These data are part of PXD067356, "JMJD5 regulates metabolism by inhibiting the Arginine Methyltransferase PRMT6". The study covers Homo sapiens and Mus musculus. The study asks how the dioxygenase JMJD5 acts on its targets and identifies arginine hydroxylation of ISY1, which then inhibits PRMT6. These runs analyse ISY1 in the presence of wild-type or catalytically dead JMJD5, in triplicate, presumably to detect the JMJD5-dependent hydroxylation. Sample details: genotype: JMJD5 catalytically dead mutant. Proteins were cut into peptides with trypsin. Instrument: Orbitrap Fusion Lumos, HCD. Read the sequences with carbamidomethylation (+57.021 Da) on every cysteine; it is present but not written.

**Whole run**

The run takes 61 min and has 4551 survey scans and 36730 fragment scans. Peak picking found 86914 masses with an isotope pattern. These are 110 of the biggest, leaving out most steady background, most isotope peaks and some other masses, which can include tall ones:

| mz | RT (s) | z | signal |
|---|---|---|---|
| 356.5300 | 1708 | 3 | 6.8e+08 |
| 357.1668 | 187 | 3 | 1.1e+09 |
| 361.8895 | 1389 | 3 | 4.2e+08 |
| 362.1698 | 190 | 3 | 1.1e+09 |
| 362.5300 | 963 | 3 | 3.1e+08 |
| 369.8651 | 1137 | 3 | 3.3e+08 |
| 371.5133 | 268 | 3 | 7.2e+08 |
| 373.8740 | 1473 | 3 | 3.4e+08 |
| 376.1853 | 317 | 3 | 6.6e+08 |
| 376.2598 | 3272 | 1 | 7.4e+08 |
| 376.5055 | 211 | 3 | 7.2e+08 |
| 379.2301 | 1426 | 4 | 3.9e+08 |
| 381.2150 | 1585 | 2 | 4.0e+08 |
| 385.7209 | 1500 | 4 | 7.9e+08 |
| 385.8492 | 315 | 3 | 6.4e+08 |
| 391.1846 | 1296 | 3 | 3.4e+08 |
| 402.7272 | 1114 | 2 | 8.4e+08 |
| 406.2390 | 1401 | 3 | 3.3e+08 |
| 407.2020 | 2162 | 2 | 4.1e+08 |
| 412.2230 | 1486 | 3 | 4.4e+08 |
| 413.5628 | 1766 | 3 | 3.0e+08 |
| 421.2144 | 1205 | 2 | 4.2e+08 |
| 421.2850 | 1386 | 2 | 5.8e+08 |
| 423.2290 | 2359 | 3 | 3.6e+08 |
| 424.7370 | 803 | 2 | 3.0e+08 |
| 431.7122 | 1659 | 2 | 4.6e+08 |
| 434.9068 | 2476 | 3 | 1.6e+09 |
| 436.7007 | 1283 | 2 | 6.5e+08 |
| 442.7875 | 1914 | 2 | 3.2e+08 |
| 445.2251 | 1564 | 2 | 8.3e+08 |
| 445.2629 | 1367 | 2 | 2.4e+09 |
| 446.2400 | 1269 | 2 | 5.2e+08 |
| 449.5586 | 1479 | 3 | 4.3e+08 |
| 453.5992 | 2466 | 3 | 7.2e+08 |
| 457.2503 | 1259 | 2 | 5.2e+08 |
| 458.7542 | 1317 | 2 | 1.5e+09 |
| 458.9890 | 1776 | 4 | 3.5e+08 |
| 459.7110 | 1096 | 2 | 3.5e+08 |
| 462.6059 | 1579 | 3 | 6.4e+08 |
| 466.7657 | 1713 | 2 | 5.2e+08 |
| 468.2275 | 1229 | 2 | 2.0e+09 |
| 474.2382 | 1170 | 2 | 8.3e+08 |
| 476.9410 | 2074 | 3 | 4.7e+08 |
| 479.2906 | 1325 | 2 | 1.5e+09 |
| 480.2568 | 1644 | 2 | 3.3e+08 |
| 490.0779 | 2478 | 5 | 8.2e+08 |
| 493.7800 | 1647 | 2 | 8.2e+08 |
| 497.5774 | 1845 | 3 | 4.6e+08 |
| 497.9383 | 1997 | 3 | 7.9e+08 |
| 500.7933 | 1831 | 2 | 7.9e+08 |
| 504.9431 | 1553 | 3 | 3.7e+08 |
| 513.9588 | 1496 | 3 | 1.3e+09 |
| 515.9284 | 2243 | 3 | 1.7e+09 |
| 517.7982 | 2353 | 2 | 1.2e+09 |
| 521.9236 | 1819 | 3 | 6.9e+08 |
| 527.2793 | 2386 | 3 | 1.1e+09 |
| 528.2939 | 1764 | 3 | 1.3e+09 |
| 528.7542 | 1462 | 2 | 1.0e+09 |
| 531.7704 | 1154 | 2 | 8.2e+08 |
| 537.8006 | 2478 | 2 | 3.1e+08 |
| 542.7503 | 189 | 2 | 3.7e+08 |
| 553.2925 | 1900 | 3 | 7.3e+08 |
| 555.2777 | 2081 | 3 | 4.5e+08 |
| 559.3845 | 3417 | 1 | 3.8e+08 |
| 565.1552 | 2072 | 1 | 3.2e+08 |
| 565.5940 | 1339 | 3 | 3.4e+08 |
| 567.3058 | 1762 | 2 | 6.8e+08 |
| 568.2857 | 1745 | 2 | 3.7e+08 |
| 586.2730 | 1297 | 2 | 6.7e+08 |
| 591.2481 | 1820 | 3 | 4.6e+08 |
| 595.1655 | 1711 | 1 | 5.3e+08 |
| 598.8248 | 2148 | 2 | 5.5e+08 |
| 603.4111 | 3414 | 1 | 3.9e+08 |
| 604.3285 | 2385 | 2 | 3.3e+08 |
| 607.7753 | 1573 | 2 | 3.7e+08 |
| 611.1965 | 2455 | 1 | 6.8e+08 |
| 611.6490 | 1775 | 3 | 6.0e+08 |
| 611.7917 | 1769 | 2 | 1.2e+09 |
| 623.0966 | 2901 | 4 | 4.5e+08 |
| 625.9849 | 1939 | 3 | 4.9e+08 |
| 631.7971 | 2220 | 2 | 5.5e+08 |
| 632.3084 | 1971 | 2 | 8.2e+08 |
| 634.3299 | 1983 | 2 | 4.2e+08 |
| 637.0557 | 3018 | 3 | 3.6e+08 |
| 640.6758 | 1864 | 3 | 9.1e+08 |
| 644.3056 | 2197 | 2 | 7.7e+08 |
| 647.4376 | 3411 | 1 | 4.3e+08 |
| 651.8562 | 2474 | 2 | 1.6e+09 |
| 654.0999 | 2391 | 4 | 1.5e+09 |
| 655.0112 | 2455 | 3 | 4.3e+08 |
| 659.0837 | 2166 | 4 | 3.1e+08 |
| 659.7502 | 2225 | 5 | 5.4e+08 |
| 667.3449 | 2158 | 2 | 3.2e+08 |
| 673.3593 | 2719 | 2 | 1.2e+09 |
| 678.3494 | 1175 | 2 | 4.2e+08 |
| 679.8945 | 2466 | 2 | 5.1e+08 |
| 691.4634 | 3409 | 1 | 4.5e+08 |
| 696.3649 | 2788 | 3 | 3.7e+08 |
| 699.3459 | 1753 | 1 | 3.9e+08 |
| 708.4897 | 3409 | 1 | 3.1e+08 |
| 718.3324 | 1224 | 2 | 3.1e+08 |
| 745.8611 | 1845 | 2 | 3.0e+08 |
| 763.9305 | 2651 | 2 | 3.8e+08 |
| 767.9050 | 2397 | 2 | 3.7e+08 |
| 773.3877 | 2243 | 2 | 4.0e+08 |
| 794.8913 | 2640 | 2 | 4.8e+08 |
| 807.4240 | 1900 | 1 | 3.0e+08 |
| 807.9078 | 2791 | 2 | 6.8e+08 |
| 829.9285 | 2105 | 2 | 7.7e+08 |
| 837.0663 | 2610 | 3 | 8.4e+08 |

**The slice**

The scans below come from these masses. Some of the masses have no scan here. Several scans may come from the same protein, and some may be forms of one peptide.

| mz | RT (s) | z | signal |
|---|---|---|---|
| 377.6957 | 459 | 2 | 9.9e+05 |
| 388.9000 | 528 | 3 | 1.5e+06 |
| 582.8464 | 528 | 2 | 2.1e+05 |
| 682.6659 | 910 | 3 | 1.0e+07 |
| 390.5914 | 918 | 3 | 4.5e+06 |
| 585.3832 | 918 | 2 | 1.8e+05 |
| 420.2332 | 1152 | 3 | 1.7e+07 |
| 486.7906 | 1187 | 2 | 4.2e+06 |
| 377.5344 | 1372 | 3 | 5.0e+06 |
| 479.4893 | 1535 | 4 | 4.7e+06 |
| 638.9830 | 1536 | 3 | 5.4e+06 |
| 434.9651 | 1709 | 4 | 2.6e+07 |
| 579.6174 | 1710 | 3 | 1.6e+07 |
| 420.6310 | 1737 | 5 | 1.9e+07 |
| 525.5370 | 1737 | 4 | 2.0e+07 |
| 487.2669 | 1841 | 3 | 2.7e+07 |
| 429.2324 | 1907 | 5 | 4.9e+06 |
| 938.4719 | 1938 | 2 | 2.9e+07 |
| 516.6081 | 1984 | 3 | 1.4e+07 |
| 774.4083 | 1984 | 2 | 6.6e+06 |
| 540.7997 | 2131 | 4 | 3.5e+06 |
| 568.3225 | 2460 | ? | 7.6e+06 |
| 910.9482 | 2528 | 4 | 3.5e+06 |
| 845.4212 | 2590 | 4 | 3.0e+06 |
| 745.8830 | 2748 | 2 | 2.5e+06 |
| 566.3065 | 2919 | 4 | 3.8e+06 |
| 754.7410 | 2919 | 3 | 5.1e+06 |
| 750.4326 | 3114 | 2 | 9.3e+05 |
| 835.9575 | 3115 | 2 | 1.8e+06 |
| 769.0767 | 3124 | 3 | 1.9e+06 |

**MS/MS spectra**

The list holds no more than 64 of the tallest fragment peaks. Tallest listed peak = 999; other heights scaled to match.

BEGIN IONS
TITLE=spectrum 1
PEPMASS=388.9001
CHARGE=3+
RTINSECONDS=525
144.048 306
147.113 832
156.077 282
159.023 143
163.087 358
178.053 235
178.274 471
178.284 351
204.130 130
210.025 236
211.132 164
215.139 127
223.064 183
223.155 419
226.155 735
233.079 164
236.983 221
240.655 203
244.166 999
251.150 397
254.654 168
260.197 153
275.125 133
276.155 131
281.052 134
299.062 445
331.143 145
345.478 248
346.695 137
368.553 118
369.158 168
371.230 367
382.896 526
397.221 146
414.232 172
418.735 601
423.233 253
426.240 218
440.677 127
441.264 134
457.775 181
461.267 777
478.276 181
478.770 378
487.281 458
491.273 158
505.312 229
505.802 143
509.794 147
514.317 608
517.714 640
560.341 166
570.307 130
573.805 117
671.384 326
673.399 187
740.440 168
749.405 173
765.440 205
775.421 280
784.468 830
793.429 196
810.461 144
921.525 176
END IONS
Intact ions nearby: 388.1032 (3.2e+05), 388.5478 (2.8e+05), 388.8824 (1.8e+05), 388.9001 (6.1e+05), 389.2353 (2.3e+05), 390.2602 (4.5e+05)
Putative peptide: HLRTPSTKPK [0.99]
From: Cytospin-B (SPECC1, Q5M775)
Assigned peaks: 147.113 -> y1, 244.166 -> y2, 560.341 -> y5, 457.775 -> y8^2+, 514.317 -> y9^2+, 251.150 -> b2, 204.130 -> b3^2+, 254.654 -> b4^2+, 346.695 -> b6^2+, 793.429 -> b7, 397.221 -> b7^2+, 921.525 -> b8, 461.267 -> b8^2+, 509.794 -> b9^2+, 226.155 -> y2-H2O, 505.312 -> y9-H2O^2+, 505.802 -> y9-NH3^2+, 491.273 -> b4-NH3, 775.421 -> b7-H2O, 223.155 -> a2, 765.440 -> a7, 382.896 -> precursor-H2O^3+, 414.232 -> internal-PSTK

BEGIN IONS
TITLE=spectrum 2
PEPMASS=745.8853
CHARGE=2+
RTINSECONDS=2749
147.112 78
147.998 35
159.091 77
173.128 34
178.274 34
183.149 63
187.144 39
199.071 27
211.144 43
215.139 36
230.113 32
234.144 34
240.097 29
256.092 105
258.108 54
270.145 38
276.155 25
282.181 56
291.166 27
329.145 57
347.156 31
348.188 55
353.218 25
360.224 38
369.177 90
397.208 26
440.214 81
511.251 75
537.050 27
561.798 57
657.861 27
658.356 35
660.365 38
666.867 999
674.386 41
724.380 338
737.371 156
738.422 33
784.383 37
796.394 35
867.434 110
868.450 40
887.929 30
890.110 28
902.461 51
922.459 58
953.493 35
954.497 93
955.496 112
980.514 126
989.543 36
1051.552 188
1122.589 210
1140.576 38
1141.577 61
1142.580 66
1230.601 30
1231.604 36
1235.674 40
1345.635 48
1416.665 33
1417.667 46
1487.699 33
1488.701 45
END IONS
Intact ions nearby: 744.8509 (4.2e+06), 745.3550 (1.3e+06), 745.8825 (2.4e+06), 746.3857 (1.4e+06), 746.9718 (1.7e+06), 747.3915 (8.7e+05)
Putative peptide: (carb)-DPLAALAREYGGSK [0.90]
From: Cytospin-B (SPECC1, Q5M775)
Assigned peaks: 147.112 -> y1, 234.144 -> y2, 291.166 -> y3, 348.188 -> y4, 796.394 -> y7, 867.434 -> y8, 1051.552 -> y10, 1122.589 -> y11, 561.798 -> y11^2+, 1235.674 -> y12, 666.867 -> y13^2+, 256.092 -> b2, 369.177 -> b3, 440.214 -> b4, 511.251 -> b5, 980.514 -> b9, 657.861 -> y13-H2O^2+, 658.356 -> y13-NH3^2+, 737.371 -> precursor-NH3^2+, 183.149 -> internal-PL-CO, 211.144 -> internal-PL, 282.181 -> internal-PLA, 353.218 -> internal-PLAA

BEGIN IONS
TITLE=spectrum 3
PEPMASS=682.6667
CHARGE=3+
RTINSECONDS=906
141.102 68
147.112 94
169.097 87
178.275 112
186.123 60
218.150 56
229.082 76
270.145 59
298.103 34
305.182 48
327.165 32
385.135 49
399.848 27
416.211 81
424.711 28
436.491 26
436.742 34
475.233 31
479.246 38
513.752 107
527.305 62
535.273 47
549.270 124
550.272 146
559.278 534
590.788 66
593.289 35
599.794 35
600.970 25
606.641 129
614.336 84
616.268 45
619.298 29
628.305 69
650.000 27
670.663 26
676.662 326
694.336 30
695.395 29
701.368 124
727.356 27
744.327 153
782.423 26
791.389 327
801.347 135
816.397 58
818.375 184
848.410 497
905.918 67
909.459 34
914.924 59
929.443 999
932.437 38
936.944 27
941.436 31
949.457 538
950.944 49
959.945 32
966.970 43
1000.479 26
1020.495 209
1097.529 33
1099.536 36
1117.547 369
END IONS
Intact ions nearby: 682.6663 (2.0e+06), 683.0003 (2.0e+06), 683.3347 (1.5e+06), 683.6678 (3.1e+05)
Putative peptide: (ac)-ADSSGRGAGKPATGPTNSSSAK [0.99]
From: HAUS augmin-like complex subunit 8 (HAUS8, Q9BT25)
Assigned peaks: 147.112 -> y1, 218.150 -> y2, 305.182 -> y3, 479.246 -> y5, 593.289 -> y6, 694.336 -> y7, 791.389 -> y8, 848.410 -> y9, 424.711 -> y9^2+, 949.457 -> y10, 475.233 -> y10^2+, 1020.495 -> y11, 1117.547 -> y12, 559.278 -> y12^2+, 909.459 -> y20^2+, 606.641 -> y20^3+, 966.970 -> y21^2+, 229.082 -> b2, 616.268 -> b6, 744.327 -> b8, 801.347 -> b9, 929.443 -> b10, 513.752 -> b11^2+, 1097.529 -> b12, 549.270 -> b12^2+, 599.794 -> b13^2+, 628.305 -> b14^2+, 727.356 -> b16^2+, 914.924 -> b20^2+, 932.437 -> y10-NH3, 1099.536 -> y12-H2O, 550.272 -> y12-H2O^2+, 298.103 -> b3-H2O, 385.135 -> b4-H2O, 590.788 -> b13-H2O^2+, 619.298 -> b14-H2O^2+, 905.918 -> b20-H2O^2+, 941.436 -> b21-H2O^2+, 676.662 -> precursor-H2O^3+, 141.102 -> internal-PA-CO, 169.097 -> internal-PA, 186.123 -> internal-GK, 270.145 -> internal-PAT, 327.165 -> internal-PATG

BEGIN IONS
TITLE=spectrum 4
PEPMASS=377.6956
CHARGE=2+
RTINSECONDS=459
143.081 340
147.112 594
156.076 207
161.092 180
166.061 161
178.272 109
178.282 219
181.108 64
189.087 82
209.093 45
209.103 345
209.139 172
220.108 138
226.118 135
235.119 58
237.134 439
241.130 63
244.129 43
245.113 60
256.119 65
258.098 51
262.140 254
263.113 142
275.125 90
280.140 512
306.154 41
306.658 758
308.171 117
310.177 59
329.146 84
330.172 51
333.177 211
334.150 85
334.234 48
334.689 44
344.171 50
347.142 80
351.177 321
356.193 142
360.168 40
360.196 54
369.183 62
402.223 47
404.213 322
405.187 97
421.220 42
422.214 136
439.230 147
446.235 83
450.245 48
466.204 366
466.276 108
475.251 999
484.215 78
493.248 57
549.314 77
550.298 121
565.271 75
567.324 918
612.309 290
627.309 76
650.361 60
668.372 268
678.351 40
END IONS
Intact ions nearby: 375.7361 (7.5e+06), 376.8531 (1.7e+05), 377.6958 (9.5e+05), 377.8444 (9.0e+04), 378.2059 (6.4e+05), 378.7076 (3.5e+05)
Putative peptide: (carb)-VHAAADK [0.90]
From: Cyclin-T1 (CCNT1, O60563)
Assigned peaks: 147.112 -> y1, 262.140 -> y2, 333.177 -> y3, 404.213 -> y4, 475.251 -> y5, 612.309 -> y6, 306.658 -> y6^2+, 143.081 -> b1, 280.140 -> b2, 351.177 -> b3, 422.214 -> b4, 493.248 -> b5, 244.129 -> y2-H2O, 245.113 -> y2-NH3, 369.183 -> precursor-NH3^2+, 181.108 -> internal-HA-CO, 209.103 -> internal-HA, 329.146 -> internal-AAAD

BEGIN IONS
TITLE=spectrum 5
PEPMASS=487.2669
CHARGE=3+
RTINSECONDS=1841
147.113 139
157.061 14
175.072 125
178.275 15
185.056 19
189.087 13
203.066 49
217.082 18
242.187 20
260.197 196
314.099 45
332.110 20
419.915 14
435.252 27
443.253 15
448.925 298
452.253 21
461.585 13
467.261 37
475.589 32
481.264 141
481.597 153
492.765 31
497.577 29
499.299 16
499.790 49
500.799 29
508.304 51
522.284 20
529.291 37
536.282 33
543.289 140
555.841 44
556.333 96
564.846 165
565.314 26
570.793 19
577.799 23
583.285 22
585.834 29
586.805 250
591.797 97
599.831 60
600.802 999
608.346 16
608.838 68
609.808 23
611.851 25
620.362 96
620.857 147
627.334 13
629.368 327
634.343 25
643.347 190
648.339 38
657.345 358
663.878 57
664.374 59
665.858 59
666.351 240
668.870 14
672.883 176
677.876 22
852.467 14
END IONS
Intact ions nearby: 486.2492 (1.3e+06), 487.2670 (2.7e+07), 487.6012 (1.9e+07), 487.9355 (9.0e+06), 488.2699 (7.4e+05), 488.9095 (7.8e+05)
Putative peptide: DSEINRLRSELK [0.99]
From: Cytospin-B (SPECC1, Q5M775)
Assigned peaks: 147.113 -> y1, 260.197 -> y2, 508.304 -> y8^2+, 564.846 -> y9^2+, 629.368 -> y10^2+, 419.915 -> y10^3+, 672.883 -> y11^2+, 448.925 -> y11^3+, 203.066 -> b2, 332.110 -> b3, 492.765 -> b8^2+, 536.282 -> b9^2+, 600.802 -> b10^2+, 657.345 -> b11^2+, 242.187 -> y2-H2O, 499.299 -> y8-H2O^2+, 499.790 -> y8-NH3^2+, 555.841 -> y9-H2O^2+, 556.333 -> y9-NH3^2+, 620.362 -> y10-H2O^2+, 620.857 -> y10-NH3^2+, 663.878 -> y11-H2O^2+, 664.374 -> y11-NH3^2+, 185.056 -> b2-H2O, 314.099 -> b3-H2O, 591.797 -> b10-H2O^2+, 648.339 -> b11-H2O^2+, 175.072 -> a2, 481.264 -> precursor-H2O^3+, 481.597 -> precursor-NH3^3+, 189.087 -> internal-SE-CO, 217.082 -> internal-SE

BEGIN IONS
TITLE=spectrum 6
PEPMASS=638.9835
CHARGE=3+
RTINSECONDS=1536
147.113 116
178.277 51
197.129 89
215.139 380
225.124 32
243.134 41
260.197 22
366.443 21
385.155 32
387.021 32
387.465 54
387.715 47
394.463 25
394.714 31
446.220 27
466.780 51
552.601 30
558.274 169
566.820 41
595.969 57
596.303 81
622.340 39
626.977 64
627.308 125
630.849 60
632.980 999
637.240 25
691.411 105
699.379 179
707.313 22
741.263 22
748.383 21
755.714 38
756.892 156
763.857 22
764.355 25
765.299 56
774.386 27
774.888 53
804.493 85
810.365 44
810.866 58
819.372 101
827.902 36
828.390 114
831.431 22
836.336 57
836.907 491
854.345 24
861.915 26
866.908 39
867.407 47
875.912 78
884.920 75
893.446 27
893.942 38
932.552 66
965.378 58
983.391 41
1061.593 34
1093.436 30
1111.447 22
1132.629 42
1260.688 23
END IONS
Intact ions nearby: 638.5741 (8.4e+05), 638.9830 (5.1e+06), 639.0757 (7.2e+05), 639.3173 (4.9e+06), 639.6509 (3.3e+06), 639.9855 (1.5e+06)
Putative peptide: EICDHQAEQLSRTSLK [0.99]
From: Cytospin-B (SPECC1, Q5M775)
Assigned peaks: 147.113 -> y1, 260.197 -> y2, 691.411 -> y6, 804.493 -> y7, 932.552 -> y8, 466.780 -> y8^2+, 1061.593 -> y9, 1132.629 -> y10, 566.820 -> y10^2+, 1260.688 -> y11, 630.849 -> y11^2+, 699.379 -> y12^2+, 756.892 -> y13^2+, 836.907 -> y14^2+, 558.274 -> y14^3+, 893.446 -> y15^2+, 595.969 -> y15^3+, 243.134 -> b2, 854.345 -> b7, 983.391 -> b8, 1111.447 -> b9, 884.920 -> b15^2+, 622.340 -> y11-NH3^2+, 748.383 -> y13-NH3^2+, 827.902 -> y14-H2O^2+, 225.124 -> b2-H2O, 385.155 -> b3-H2O, 637.240 -> b5-H2O, 765.299 -> b6-H2O, 836.336 -> b7-H2O, 965.378 -> b8-H2O, 1093.436 -> b9-H2O, 819.372 -> b14-H2O^2+, 875.912 -> b15-H2O^2+, 215.139 -> a2, 632.980 -> precursor-H2O^3+, 596.303 -> y15^3+ iso1, 893.942 -> y15^2+ iso1

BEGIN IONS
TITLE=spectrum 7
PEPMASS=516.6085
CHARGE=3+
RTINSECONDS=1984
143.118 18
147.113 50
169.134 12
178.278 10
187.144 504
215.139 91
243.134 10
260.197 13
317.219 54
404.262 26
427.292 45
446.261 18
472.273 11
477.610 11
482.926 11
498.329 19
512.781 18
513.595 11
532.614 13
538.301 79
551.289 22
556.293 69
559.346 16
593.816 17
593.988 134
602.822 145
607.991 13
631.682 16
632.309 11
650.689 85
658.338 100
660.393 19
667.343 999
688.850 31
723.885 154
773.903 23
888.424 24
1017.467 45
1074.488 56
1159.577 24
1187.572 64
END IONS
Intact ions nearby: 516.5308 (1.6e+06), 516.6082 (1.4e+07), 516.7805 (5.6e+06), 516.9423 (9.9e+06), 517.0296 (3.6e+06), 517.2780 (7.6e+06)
Putative peptide: TLEECRVTLEGLK [0.99]
From: Cytospin-B (SPECC1, Q5M775)
Assigned peaks: 147.113 -> y1, 260.197 -> y2, 317.219 -> y3, 446.261 -> y4, 559.346 -> y5, 660.393 -> y6, 538.301 -> y9^2+, 602.822 -> y10^2+, 667.343 -> y11^2+, 723.885 -> y12^2+, 482.926 -> y12^3+, 215.139 -> b2, 888.424 -> b7, 593.816 -> y10-H2O^2+, 658.338 -> y11-H2O^2+, 187.144 -> a2, 243.134 -> internal-LE

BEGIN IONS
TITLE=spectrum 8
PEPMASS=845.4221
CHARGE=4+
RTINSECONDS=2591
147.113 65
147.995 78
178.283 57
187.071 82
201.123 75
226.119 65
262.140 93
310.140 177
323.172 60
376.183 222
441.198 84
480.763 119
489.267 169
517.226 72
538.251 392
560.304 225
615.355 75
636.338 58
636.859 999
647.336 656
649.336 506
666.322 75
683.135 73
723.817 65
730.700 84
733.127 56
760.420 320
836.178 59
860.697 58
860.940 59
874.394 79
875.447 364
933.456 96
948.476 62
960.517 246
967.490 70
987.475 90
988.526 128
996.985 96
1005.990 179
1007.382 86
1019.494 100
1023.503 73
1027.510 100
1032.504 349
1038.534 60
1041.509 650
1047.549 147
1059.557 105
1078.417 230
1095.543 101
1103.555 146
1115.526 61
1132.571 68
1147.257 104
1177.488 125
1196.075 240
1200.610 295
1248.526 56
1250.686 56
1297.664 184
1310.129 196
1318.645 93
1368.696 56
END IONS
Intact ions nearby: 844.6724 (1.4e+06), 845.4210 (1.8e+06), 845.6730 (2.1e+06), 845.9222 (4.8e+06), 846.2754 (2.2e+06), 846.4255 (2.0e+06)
Putative peptide: ADSSGVGKGDLQSTLLEGHGTAPPDLDLSAINDK [0.99]
From: HAUS augmin-like complex subunit 8 (HAUS8, Q9BT25)
Assigned peaks: 147.113 -> y1, 262.140 -> y2, 376.183 -> y3, 489.267 -> y4, 560.304 -> y5, 647.336 -> y6, 760.420 -> y7, 875.447 -> y8, 988.526 -> y9, 1103.555 -> y10, 1200.610 -> y11, 1297.664 -> y12, 649.336 -> y12^2+, 1368.696 -> y13, 1038.534 -> y20^2+, 1132.571 -> y22^2+, 187.071 -> b2, 517.226 -> b6, 874.394 -> b10, 987.475 -> b11, 1115.526 -> b12, 1005.990 -> b21^2+, 1041.509 -> b22^2+, 1196.075 -> b25^2+, 1310.129 -> b27^2+, 996.985 -> b21-H2O^2+, 1032.504 -> b22-H2O^2+, 201.123 -> internal-LS, 310.140 -> internal-PPD, 441.198 -> internal-PDLD, 538.251 -> internal-PPDLD

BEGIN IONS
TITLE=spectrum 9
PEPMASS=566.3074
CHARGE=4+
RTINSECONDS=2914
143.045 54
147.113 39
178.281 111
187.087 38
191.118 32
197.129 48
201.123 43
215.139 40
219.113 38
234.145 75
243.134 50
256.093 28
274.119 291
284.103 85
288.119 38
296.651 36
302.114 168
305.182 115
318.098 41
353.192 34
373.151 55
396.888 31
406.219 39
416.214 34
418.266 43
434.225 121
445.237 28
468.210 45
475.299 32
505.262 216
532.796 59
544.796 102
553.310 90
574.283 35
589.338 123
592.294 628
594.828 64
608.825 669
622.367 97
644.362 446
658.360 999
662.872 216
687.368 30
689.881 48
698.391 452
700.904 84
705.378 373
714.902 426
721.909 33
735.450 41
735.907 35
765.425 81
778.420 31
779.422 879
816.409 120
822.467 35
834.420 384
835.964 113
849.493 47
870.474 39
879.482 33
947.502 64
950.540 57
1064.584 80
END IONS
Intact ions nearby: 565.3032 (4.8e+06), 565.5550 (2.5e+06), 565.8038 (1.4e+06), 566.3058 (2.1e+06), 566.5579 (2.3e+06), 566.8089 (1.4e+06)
Putative peptide: DLELRRSFAQVLELSAEASK [0.99]
From: HAUS augmin-like complex subunit 8 (HAUS8, Q9BT25)
Assigned peaks: 147.113 -> y1, 234.145 -> y2, 305.182 -> y3, 434.225 -> y4, 505.262 -> y5, 592.294 -> y6, 296.651 -> y6^2+, 705.378 -> y7, 353.192 -> y7^2+, 834.420 -> y8, 947.502 -> y9, 870.474 -> b7, 544.796 -> b9^2+, 608.825 -> b10^2+, 406.219 -> b10^3+, 658.360 -> b11^2+, 714.902 -> b12^2+, 779.422 -> b13^2+, 835.964 -> b14^2+, 879.482 -> b15^2+, 416.214 -> y4-H2O, 574.283 -> y6-H2O, 687.368 -> y7-H2O, 816.409 -> y8-H2O, 201.123 -> a2, 191.118 -> internal-FA-CO, 215.139 -> internal-LE-CO, 219.113 -> internal-FA, 243.134 -> internal-LE, 288.119 -> internal-SAE

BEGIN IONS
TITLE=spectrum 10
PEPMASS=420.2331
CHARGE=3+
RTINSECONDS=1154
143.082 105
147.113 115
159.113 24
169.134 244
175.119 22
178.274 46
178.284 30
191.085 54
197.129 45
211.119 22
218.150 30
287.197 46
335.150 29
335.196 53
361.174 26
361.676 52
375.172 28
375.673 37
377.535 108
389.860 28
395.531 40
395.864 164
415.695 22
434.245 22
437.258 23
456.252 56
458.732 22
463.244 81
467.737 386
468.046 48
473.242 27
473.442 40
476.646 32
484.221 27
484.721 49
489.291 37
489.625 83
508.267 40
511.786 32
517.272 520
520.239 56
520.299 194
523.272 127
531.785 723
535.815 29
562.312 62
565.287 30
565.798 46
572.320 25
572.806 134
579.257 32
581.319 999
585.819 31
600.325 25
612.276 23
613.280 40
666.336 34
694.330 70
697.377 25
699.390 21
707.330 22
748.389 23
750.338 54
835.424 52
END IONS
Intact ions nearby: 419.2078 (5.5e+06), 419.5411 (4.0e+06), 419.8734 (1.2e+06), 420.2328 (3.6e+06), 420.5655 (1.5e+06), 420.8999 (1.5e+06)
Putative peptide: PVARSWVCRK [0.99]
From: Small ribosomal subunit protein uS4 (RPS9, P46781)
Assigned peaks: 147.113 -> y1, 463.244 -> y3, 562.312 -> y4, 748.389 -> y5, 835.424 -> y6, 531.785 -> y8^2+, 581.319 -> y9^2+, 197.129 -> b2, 697.377 -> b6, 523.272 -> y8-NH3^2+, 572.806 -> y9-NH3^2+, 169.134 -> a2

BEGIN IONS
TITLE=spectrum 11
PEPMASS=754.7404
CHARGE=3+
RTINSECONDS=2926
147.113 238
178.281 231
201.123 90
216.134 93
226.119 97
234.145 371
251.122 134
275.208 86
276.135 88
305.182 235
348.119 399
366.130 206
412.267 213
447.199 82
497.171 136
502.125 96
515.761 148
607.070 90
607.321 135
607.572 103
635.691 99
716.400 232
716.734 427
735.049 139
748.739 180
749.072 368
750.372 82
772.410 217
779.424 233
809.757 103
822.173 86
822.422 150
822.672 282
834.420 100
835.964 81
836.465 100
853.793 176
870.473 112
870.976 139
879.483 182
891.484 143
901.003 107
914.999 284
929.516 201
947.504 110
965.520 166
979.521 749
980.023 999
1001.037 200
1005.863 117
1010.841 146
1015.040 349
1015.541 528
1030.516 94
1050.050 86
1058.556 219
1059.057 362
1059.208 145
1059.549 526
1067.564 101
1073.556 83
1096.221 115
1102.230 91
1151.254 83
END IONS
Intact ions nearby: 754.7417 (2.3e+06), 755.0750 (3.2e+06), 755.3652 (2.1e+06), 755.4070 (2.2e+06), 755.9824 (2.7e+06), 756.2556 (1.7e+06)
The same neutral mass as scan 9, at another charge and at about the same time. Shared peaks include scan 9's b13^2+, b14^2+, b15^2+, y1, y2, y3, y8 and y9.
Putative peptide: DLELRRSFAQVLELSAEASK [0.99]
From: HAUS augmin-like complex subunit 8 (HAUS8, Q9BT25)
Assigned peaks: 147.113 -> y1, 234.145 -> y2, 305.182 -> y3, 834.420 -> y8, 947.504 -> y9, 635.691 -> y17^3+, 716.400 -> y19^3+, 870.473 -> b7, 779.424 -> b13^2+, 835.964 -> b14^2+, 879.483 -> b15^2+, 914.999 -> b16^2+, 979.521 -> b17^2+, 1015.040 -> b18^2+, 1058.556 -> b19^2+, 216.134 -> y2-H2O, 870.976 -> b15-NH3^2+, 1050.050 -> b19-NH3^2+, 201.123 -> a2, 748.739 -> precursor-H2O^3+, 749.072 -> precursor-NH3^3+, 716.734 -> y19^3+ iso1, 836.465 -> b14^2+ iso1, 980.023 -> b17^2+ iso1, 1015.541 -> b18^2+ iso1, 1059.057 -> b19^2+ iso1

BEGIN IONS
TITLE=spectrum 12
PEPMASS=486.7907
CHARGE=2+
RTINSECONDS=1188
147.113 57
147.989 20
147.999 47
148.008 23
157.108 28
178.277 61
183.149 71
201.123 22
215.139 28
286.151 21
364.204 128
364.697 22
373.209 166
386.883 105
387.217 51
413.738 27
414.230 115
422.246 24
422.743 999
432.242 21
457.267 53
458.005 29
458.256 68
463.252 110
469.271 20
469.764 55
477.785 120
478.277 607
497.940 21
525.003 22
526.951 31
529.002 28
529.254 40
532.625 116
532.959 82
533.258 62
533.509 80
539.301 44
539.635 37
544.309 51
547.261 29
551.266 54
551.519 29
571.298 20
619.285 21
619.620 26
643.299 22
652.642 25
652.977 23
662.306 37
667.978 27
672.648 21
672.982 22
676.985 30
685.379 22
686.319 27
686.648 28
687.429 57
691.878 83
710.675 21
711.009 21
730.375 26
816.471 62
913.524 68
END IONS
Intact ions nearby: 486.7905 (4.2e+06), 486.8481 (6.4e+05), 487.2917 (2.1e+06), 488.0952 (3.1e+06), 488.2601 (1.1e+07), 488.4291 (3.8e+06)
Putative peptide: REVWRVK [0.95]
From: Small ribosomal subunit protein uS4 (RPS9, P46781)
Assigned peaks: 147.113 -> y1, 687.429 -> y5, 816.471 -> y6, 286.151 -> b2, 571.298 -> b4, 364.204 -> b5^2+, 413.738 -> b6^2+, 477.785 -> precursor-H2O^2+, 478.277 -> precursor-NH3^2+

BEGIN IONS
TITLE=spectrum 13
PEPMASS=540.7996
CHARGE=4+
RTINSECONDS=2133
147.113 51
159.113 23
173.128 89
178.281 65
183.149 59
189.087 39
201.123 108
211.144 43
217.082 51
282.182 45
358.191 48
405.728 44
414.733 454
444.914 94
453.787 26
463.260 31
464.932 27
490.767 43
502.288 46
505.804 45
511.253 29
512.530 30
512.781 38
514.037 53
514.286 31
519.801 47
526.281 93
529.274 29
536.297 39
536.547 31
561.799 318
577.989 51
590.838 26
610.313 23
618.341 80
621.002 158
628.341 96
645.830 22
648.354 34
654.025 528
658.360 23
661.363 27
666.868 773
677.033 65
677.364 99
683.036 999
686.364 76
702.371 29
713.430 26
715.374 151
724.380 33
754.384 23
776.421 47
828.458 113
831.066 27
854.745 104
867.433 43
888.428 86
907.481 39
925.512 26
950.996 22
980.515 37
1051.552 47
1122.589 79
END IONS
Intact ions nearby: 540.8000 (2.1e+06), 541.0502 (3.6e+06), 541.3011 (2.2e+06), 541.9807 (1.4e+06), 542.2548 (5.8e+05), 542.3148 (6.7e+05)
Relative to scan 2, this peptide measures about 669.41 Da heavier. Shared peaks include scan 2's y1, y8, y10, y11, y11^2+ and y13^2+. Shifted by that mass: that scan's b2 to 925.512 (b8 here).
Putative peptide: LSVERKDPLAALAREYGGSK [0.99]
From: Cytospin-B (SPECC1, Q5M775)
Assigned peaks: 147.113 -> y1, 511.253 -> y5, 867.433 -> y8, 980.515 -> y9, 490.767 -> y9^2+, 1051.552 -> y10, 526.281 -> y10^2+, 1122.589 -> y11, 561.799 -> y11^2+, 618.341 -> y12^2+, 666.868 -> y13^2+, 444.914 -> y13^3+, 724.380 -> y14^2+, 577.989 -> y16^3+, 621.002 -> y17^3+, 654.025 -> y18^3+, 683.036 -> y19^3+, 512.530 -> y19^4+, 201.123 -> b2, 713.430 -> b6, 828.458 -> b7, 414.733 -> b7^2+, 925.512 -> b8, 463.260 -> b8^2+, 519.801 -> b9^2+, 590.838 -> b11^2+, 658.360 -> y13-NH3^2+, 715.374 -> y14-H2O^2+, 282.182 -> b3-H2O, 405.728 -> b7-H2O^2+, 173.128 -> a2, 536.297 -> precursor-H2O^4+, 536.547 -> precursor-NH3^4+, 183.149 -> internal-PL-CO, 211.144 -> internal-PL, 529.274 -> internal-ERKD, 512.781 -> y19^4+ iso1

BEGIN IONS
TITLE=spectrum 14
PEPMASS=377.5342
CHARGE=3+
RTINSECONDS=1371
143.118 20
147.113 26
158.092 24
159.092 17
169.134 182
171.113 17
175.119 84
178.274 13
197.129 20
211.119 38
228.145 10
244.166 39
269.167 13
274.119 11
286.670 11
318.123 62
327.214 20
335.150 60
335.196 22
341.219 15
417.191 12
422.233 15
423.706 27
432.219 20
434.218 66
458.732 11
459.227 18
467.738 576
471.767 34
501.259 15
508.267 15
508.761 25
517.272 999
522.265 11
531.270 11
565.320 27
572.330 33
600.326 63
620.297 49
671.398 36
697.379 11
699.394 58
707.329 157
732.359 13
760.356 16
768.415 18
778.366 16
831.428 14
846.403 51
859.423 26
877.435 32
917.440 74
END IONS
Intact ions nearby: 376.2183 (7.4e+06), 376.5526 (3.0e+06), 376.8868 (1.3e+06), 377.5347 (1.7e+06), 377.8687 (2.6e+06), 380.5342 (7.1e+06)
Compared with scan 10, the neutral mass is about 128.10 Da lighter. Recurring here: scan 10's b2 and b6. Shifted by that mass, divided by the ion's charge: scan 10's y3 to 335.150 (y2 here), y4 to 434.218 (y3 here), y5 to 620.297 (y4 here), y6 to 707.329 (y5 here), y8^2+ to 467.738 (y7^2+ here).
Putative peptide: PVARSWVCR [0.99]
From: Small ribosomal subunit protein uS4 (RPS9, P46781)
Assigned peaks: 175.119 -> y1, 335.150 -> y2, 434.218 -> y3, 620.297 -> y4, 707.329 -> y5, 432.219 -> y6^2+, 467.738 -> y7^2+, 517.272 -> y8^2+, 197.129 -> b2, 697.379 -> b6, 158.092 -> y1-NH3, 318.123 -> y2-NH3, 417.191 -> y3-NH3, 846.403 -> y6-NH3, 423.706 -> y6-NH3^2+, 917.440 -> y7-NH3, 458.732 -> y7-H2O^2+, 459.227 -> y7-NH3^2+, 508.267 -> y8-H2O^2+, 508.761 -> y8-NH3^2+, 169.134 -> a2, 143.118 -> internal-VA-CO, 171.113 -> internal-VA, 228.145 -> internal-AR, 274.119 -> internal-SW, 327.214 -> internal-VAR, 501.259 -> internal-ARSW, 159.092 -> imm(W)

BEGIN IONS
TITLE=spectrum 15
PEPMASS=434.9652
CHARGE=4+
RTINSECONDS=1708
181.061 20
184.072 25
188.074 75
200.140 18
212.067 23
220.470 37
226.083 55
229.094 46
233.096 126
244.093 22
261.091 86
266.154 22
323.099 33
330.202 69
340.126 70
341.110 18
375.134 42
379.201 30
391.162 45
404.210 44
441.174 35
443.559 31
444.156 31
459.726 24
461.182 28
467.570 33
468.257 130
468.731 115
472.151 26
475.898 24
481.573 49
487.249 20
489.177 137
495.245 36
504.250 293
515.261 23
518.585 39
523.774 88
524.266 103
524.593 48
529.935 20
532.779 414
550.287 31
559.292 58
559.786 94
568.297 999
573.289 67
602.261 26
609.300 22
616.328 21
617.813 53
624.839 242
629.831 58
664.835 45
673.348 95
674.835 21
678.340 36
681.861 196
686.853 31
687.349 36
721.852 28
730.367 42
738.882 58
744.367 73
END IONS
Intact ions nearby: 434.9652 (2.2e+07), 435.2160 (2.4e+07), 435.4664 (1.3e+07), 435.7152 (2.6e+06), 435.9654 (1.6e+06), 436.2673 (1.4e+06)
Putative peptide: MENNLAEFERRAEK [0.99]
From: HAUS augmin-like complex subunit 8 (HAUS8, Q9BT25)
Assigned peaks: 330.202 -> y5^2+, 220.470 -> y5^3+, 468.257 -> y7^2+, 532.779 -> y8^2+, 568.297 -> y9^2+, 379.201 -> y9^3+, 624.839 -> y10^2+, 681.861 -> y11^2+, 738.882 -> y12^2+, 261.091 -> b2, 375.134 -> b3, 489.177 -> b4, 602.261 -> b5, 523.774 -> y8-H2O^2+, 524.266 -> y8-NH3^2+, 559.292 -> y9-H2O^2+, 559.786 -> y9-NH3^2+, 616.328 -> y10-NH3^2+, 673.348 -> y11-NH3^2+, 730.367 -> y12-NH3^2+, 472.151 -> b4-NH3, 233.096 -> a2, 461.182 -> a4, 226.083 -> internal-EN-H2O, 229.094 -> internal-NN, 244.093 -> internal-EN

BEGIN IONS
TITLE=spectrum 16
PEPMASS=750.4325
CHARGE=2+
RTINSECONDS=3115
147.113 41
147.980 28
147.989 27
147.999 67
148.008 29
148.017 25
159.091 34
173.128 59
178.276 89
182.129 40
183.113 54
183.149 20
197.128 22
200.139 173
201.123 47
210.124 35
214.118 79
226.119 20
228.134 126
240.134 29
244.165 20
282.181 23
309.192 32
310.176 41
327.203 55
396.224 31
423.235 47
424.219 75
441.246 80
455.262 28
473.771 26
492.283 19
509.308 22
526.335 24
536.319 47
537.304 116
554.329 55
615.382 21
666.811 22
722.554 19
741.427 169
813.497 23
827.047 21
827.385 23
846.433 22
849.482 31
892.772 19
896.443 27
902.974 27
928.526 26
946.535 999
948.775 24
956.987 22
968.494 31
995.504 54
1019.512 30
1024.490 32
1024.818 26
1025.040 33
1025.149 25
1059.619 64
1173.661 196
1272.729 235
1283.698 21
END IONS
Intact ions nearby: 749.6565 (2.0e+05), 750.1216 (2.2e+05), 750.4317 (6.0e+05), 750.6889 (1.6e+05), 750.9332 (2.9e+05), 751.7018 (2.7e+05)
Putative peptide: QVVNIPSFIVRLD [0.99]
From: Small ribosomal subunit protein uS4 (RPS9, P46781)
Assigned peaks: 615.382 -> y5, 849.482 -> y7, 946.535 -> y8, 473.771 -> y8^2+, 1059.619 -> y9, 1173.661 -> y10, 1272.729 -> y11, 228.134 -> b2, 327.203 -> b3, 441.246 -> b4, 554.329 -> b5, 928.526 -> y8-H2O, 210.124 -> b2-H2O, 309.192 -> b3-H2O, 310.176 -> b3-NH3, 423.235 -> b4-H2O, 424.219 -> b4-NH3, 536.319 -> b5-H2O, 537.304 -> b5-NH3, 200.139 -> a2, 526.335 -> a5, 741.427 -> precursor-H2O^2+, 214.118 -> internal-VN

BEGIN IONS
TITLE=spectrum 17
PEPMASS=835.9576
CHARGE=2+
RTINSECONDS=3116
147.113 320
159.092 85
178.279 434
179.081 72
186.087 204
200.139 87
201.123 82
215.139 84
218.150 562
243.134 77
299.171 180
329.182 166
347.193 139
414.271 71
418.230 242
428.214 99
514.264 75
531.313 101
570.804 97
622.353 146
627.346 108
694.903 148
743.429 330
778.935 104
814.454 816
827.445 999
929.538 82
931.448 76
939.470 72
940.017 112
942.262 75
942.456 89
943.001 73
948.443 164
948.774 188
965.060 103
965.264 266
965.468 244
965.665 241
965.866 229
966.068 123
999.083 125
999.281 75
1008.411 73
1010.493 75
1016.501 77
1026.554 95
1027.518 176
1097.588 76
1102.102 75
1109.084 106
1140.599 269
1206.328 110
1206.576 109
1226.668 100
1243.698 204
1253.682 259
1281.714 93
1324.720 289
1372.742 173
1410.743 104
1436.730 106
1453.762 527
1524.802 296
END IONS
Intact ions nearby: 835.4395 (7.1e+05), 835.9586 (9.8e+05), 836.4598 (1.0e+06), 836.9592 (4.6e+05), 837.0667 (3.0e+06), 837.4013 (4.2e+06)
Putative peptide: (carb)-AALESQVRELLAEAK [0.85]
From: Cytospin-B (SPECC1, Q5M775)
Assigned peaks: 147.113 -> y1, 218.150 -> y2, 347.193 -> y3, 418.230 -> y4, 531.313 -> y5, 929.538 -> y8, 1243.698 -> y11, 622.353 -> y11^2+, 1372.742 -> y12, 778.935 -> y14^2+, 186.087 -> b2, 299.171 -> b3, 428.214 -> b4, 1027.518 -> b9, 514.264 -> b9^2+, 1140.599 -> b10, 570.804 -> b10^2+, 1253.682 -> b11, 627.346 -> b11^2+, 1324.720 -> b12, 1453.762 -> b13, 1524.802 -> b14, 200.139 -> y2-H2O, 201.123 -> y2-NH3, 329.182 -> y3-H2O, 1226.668 -> y11-NH3, 1010.493 -> b9-NH3, 1436.730 -> b13-NH3, 827.445 -> precursor-NH3^2+, 215.139 -> internal-LE-CO, 243.134 -> internal-LE

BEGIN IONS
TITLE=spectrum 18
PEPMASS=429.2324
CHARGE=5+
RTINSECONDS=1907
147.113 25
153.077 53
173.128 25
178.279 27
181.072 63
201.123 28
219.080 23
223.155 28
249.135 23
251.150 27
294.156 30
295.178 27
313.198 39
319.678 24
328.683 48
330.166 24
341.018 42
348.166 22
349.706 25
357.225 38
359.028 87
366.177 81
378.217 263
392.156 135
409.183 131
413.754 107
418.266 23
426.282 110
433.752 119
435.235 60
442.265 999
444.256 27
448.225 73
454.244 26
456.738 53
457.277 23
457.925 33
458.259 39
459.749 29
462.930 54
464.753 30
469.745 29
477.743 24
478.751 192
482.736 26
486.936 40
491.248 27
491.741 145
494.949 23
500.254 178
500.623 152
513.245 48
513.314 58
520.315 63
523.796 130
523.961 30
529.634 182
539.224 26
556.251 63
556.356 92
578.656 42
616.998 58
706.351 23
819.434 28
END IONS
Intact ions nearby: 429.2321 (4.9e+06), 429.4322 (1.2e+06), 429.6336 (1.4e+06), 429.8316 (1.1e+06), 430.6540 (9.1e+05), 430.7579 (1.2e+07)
Putative peptide: (carb)-HIDFSLRSPYGGGRPGRVK [0.85]
From: Small ribosomal subunit protein uS4 (RPS9, P46781)
Assigned peaks: 147.113 -> y1, 556.356 -> y5, 413.754 -> y8^2+, 442.265 -> y9^2+, 295.178 -> y9^3+, 523.796 -> y10^2+, 462.930 -> y13^3+, 500.623 -> y14^3+, 529.634 -> y15^3+, 578.656 -> y16^3+, 616.998 -> y17^3+, 181.072 -> b1, 294.156 -> b2, 409.183 -> b3, 556.251 -> b4, 456.738 -> b7^2+, 500.254 -> b8^2+, 433.752 -> y9-NH3^2+, 448.225 -> b7-NH3^2+, 491.248 -> b8-H2O^2+, 491.741 -> b8-NH3^2+, 153.077 -> a1, 173.128 -> internal-SL-CO, 201.123 -> internal-SL, 313.198 -> internal-GRV, 357.225 -> internal-SLR, 444.256 -> internal-SLRS

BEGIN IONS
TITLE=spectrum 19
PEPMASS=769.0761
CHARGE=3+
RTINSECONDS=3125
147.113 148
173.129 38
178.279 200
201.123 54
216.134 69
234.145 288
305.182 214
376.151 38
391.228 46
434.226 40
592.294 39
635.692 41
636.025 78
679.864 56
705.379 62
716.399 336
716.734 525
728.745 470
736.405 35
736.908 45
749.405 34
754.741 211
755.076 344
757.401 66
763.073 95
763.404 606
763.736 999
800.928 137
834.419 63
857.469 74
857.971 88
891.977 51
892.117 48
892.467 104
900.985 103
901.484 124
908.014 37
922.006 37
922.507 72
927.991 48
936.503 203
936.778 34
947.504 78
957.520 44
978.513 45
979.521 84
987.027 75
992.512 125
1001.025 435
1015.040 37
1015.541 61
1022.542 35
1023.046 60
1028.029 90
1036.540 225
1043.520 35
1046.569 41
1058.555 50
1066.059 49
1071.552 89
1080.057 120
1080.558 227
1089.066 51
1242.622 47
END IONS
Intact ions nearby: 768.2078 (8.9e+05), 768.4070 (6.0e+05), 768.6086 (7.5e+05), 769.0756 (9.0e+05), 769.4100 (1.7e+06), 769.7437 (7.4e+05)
Putative peptide: (carb)-DLELRRSFAQVLELSAEASK [0.35]
From: HAUS augmin-like complex subunit 8 (HAUS8, Q9BT25), if the peptide is right
Assigned peaks: 147.113 -> y1, 234.145 -> y2, 305.182 -> y3, 434.226 -> y4, 592.294 -> y6, 705.379 -> y7, 834.419 -> y8, 947.504 -> y9, 1046.569 -> y10, 635.692 -> y17^3+, 716.399 -> y19^3+, 679.864 -> b11^2+, 736.405 -> b12^2+, 800.928 -> b13^2+, 857.469 -> b14^2+, 900.985 -> b15^2+, 936.503 -> b16^2+, 1001.025 -> b17^2+, 1036.540 -> b18^2+, 1080.057 -> b19^2+, 216.134 -> y2-H2O, 1043.520 -> b8-NH3, 1242.622 -> b10-NH3, 891.977 -> b15-H2O^2+, 892.467 -> b15-NH3^2+, 927.991 -> b16-NH3^2+, 992.512 -> b17-NH3^2+, 1028.029 -> b18-NH3^2+, 1071.552 -> b19-NH3^2+, 763.073 -> precursor-H2O^3+, 763.404 -> precursor-NH3^3+, 173.129 -> internal-LS-CO, 201.123 -> internal-LS, 636.025 -> y17^3+ iso1, 716.734 -> y19^3+ iso1, 736.908 -> b12^2+ iso1, 763.736 -> precursor-NH3^3+ iso1, 857.971 -> b14^2+ iso1, 901.484 -> b15^2+ iso1, 1080.558 -> b19^2+ iso1

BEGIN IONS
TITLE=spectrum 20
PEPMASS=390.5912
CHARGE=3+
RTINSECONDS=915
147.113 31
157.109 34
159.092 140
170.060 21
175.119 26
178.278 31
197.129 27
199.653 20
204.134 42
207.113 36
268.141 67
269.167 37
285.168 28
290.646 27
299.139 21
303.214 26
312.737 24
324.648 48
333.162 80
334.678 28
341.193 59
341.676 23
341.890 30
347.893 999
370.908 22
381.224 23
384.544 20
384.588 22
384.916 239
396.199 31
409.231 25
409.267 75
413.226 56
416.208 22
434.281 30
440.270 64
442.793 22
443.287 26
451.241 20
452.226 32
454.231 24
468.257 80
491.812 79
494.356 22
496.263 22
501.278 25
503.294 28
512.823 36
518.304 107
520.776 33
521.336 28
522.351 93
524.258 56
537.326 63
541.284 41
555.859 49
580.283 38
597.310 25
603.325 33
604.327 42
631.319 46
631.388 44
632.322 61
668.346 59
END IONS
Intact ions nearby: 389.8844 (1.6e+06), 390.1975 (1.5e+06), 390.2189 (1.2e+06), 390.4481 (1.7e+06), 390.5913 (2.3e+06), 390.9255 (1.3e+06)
Putative peptide: RRLLLSQRK [0.99]
From: HAUS augmin-like complex subunit 8 (HAUS8, Q9BT25)
Assigned peaks: 147.113 -> y1, 303.214 -> y2, 518.304 -> y4, 631.388 -> y5, 157.109 -> b2^2+, 434.281 -> b7^2+, 501.278 -> y4-NH3, 409.267 -> b3-NH3, 522.351 -> b4-NH3, 384.588 -> precursor-H2O^3+, 384.916 -> precursor-NH3^3+
Apparently also in the isolation window: QRQQWYAQQHGK, 4+, precursor 390.20. Ions: 204.134 -> y2, 285.168 -> b2, 341.193 -> y3, 413.226 -> b3, 541.284 -> b4, 597.310 -> y5, 668.346 -> y6

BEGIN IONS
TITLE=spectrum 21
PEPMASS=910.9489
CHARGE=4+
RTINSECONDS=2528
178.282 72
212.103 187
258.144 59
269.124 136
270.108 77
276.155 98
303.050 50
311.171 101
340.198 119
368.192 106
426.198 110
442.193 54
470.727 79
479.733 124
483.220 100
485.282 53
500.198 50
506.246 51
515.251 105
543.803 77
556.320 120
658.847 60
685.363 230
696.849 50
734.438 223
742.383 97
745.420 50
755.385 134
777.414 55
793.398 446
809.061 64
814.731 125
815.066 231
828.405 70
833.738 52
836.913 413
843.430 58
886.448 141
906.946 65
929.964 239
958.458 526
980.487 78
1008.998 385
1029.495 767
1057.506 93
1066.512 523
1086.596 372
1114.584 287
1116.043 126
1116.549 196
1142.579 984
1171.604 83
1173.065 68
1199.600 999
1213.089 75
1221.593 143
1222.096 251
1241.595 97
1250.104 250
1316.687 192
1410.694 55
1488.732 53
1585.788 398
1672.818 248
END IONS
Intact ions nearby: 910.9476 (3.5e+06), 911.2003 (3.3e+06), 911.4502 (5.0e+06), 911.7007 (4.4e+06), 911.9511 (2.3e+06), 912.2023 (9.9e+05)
Putative peptide: RTLNAEGTDALGPNVDGTSVSPGDTEPMIRALEEK [0.99]
From: Cytospin-B (SPECC1, Q5M775)
Assigned peaks: 276.155 -> y2, 745.420 -> y6, 1086.596 -> y9, 543.803 -> y9^2+, 1316.687 -> y11, 658.847 -> y11^2+, 1488.732 -> y13, 1585.788 -> y14, 793.398 -> y14^2+, 1672.818 -> y15, 836.913 -> y15^2+, 886.448 -> y16^2+, 929.964 -> y17^2+, 980.487 -> y18^2+, 1008.998 -> y19^2+, 1066.512 -> y20^2+, 1116.043 -> y21^2+, 1173.065 -> y22^2+, 1221.593 -> y23^2+, 814.731 -> y23^3+, 1250.104 -> y24^2+, 833.738 -> y24^3+, 485.282 -> b4, 556.320 -> b5, 685.363 -> b6, 742.383 -> b7, 843.430 -> b8, 958.458 -> b9, 479.733 -> b9^2+, 1029.495 -> b10, 515.251 -> b10^2+, 1142.579 -> b11, 1199.600 -> b12, 1410.694 -> b14, 755.385 -> b15^2+, 258.144 -> y2-H2O, 828.405 -> y15-NH3^2+, 1057.506 -> y20-H2O^2+, 1213.089 -> y23-NH3^2+, 1241.595 -> y24-NH3^2+, 470.727 -> b9-H2O^2+, 506.246 -> b10-H2O^2+, 696.849 -> b14-H2O^2+, 1114.584 -> a11, 1171.604 -> a12, 212.103 -> internal-PN, 269.124 -> internal-GPN, 270.108 -> internal-PGD, 311.171 -> internal-PNV, 368.192 -> internal-GPNV, 426.198 -> internal-PNVD, 483.220 -> internal-PNVDG, 500.198 -> internal-PGDTE, 815.066 -> y23^3+ iso1, 1116.549 -> y21^2+ iso1, 1222.096 -> y23^2+ iso1

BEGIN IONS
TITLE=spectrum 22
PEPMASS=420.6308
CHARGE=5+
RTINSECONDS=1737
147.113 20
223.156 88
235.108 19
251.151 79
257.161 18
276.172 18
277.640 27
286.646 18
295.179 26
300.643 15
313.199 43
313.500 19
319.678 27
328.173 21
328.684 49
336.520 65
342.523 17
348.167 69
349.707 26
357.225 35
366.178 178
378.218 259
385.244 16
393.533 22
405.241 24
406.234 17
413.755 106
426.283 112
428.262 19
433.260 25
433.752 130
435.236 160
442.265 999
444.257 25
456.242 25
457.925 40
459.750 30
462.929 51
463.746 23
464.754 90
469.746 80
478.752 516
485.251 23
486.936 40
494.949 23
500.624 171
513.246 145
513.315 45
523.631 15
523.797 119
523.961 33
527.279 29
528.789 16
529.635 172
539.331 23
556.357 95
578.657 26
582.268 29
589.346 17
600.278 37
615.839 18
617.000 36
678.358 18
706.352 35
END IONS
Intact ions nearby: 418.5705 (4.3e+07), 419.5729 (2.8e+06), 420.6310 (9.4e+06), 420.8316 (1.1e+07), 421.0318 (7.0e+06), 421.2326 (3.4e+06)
Against scan 18, the neutral mass is about 43.01 Da lighter. Recurring here: that scan's y9^2+, y9^3+, y10^2+, y13^3+, y14^3+, y15^3+, y16^3+ and y17^3+. Moved by the same mass, divided by the ion's charge: that scan's b2 to 251.151, b3 to 366.178, b4 to 513.246, b7^2+ to 435.236, b8^2+ to 478.752.
Putative peptide: HIDFSLRSPYGGGRPGRVK [0.99]
From: Small ribosomal subunit protein uS4 (RPS9, P46781)
Assigned peaks: 147.113 -> y1, 556.357 -> y5, 385.244 -> y7^2+, 257.161 -> y7^3+, 413.755 -> y8^2+, 276.172 -> y8^3+, 442.265 -> y9^2+, 295.179 -> y9^3+, 523.797 -> y10^2+, 615.839 -> y12^2+, 462.929 -> y13^3+, 500.624 -> y14^3+, 529.635 -> y15^3+, 578.657 -> y16^3+, 617.000 -> y17^3+, 251.151 -> b2, 366.178 -> b3, 513.246 -> b4, 600.278 -> b5, 300.643 -> b5^2+, 435.236 -> b7^2+, 478.752 -> b8^2+, 527.279 -> b9^2+, 539.331 -> y5-NH3, 405.241 -> y8-NH3^2+, 433.752 -> y9-NH3^2+, 348.167 -> b3-H2O, 582.268 -> b5-H2O, 469.746 -> b8-H2O^2+, 223.156 -> a2, 485.251 -> a4, 235.108 -> internal-FS, 313.199 -> internal-GRV, 328.173 -> internal-GGGR, 357.225 -> internal-SLR, 444.257 -> internal-SLRS

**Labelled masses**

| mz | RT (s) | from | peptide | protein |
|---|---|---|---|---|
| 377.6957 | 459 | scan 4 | (carb)-VHAAADK | CCNT1 |
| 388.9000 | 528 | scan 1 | HLRTPSTKPK | SPECC1 |
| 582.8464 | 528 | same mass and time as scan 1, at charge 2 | HLRTPSTKPK | SPECC1 |
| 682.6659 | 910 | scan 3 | (ac)-ADSSGRGAGKPATGPTNSSSAK | HAUS8 |
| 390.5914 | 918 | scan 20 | RRLLLSQRK | HAUS8 |
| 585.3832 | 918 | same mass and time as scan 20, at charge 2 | RRLLLSQRK | HAUS8 |
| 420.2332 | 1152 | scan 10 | PVARSWVCRK | RPS9 |
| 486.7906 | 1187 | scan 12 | REVWRVK | RPS9 |
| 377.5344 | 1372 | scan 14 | PVARSWVCR | RPS9 |
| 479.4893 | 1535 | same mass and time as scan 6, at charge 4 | EICDHQAEQLSRTSLK | SPECC1 |
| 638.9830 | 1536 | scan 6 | EICDHQAEQLSRTSLK | SPECC1 |
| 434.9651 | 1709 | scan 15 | MENNLAEFERRAEK | HAUS8 |
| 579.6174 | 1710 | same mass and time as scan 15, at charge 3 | MENNLAEFERRAEK | HAUS8 |
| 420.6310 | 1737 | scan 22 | HIDFSLRSPYGGGRPGRVK | RPS9 |
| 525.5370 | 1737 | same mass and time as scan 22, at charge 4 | HIDFSLRSPYGGGRPGRVK | RPS9 |
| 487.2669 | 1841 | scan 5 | DSEINRLRSELK | SPECC1 |
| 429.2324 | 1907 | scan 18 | (carb)-HIDFSLRSPYGGGRPGRVK | RPS9 |
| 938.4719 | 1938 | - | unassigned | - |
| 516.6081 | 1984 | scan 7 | TLEECRVTLEGLK | SPECC1 |
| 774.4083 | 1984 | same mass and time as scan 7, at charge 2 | TLEECRVTLEGLK | SPECC1 |
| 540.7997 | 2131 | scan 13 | LSVERKDPLAALAREYGGSK | SPECC1 |
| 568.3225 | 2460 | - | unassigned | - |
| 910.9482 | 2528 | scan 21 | RTLNAEGTDALGPNVDGTSVSPGDTEPMIRALEEK | SPECC1 |
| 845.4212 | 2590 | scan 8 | ADSSGVGKGDLQSTLLEGHGTAPPDLDLSAINDK | HAUS8 |
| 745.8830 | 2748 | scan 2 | (carb)-DPLAALAREYGGSK | SPECC1 |
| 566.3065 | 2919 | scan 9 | DLELRRSFAQVLELSAEASK | HAUS8 |
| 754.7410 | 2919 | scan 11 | DLELRRSFAQVLELSAEASK | HAUS8 |
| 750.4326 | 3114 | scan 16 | QVVNIPSFIVRLD | RPS9 |
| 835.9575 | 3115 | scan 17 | (carb)-AALESQVRELLAEAK | SPECC1 |
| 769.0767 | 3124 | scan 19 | (carb)-DLELRRSFAQVLELSAEASK (only a guess) | HAUS8, if the peptide is right |

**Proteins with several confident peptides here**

- Scans 1, 2, 5, 6, 7, 13, 17 and 21: 8 peptides of Cytospin-B (SPECC1, Q5M775). These scans cover residues 146-155, 164-178, 181-192, 198-232, 536-548, 631-646 and 945-964 of its 1068 residues.
- Scans 3, 8, 9, 11, 15 and 20: 5 peptides of HAUS augmin-like complex subunit 8 (HAUS8, Q9BT25). These scans cover residues 2-23, 77-110, 163-176, 197-205 and 305-324 of its 410 residues. Scan 19 may belong here too.
- Scans 10, 12, 14, 16, 18 and 22: 5 peptides of Small ribosomal subunit protein uS4 (RPS9, P46781). These scans cover residues 2-11, 41-47, 140-152 and 156-174 of its 194 residues.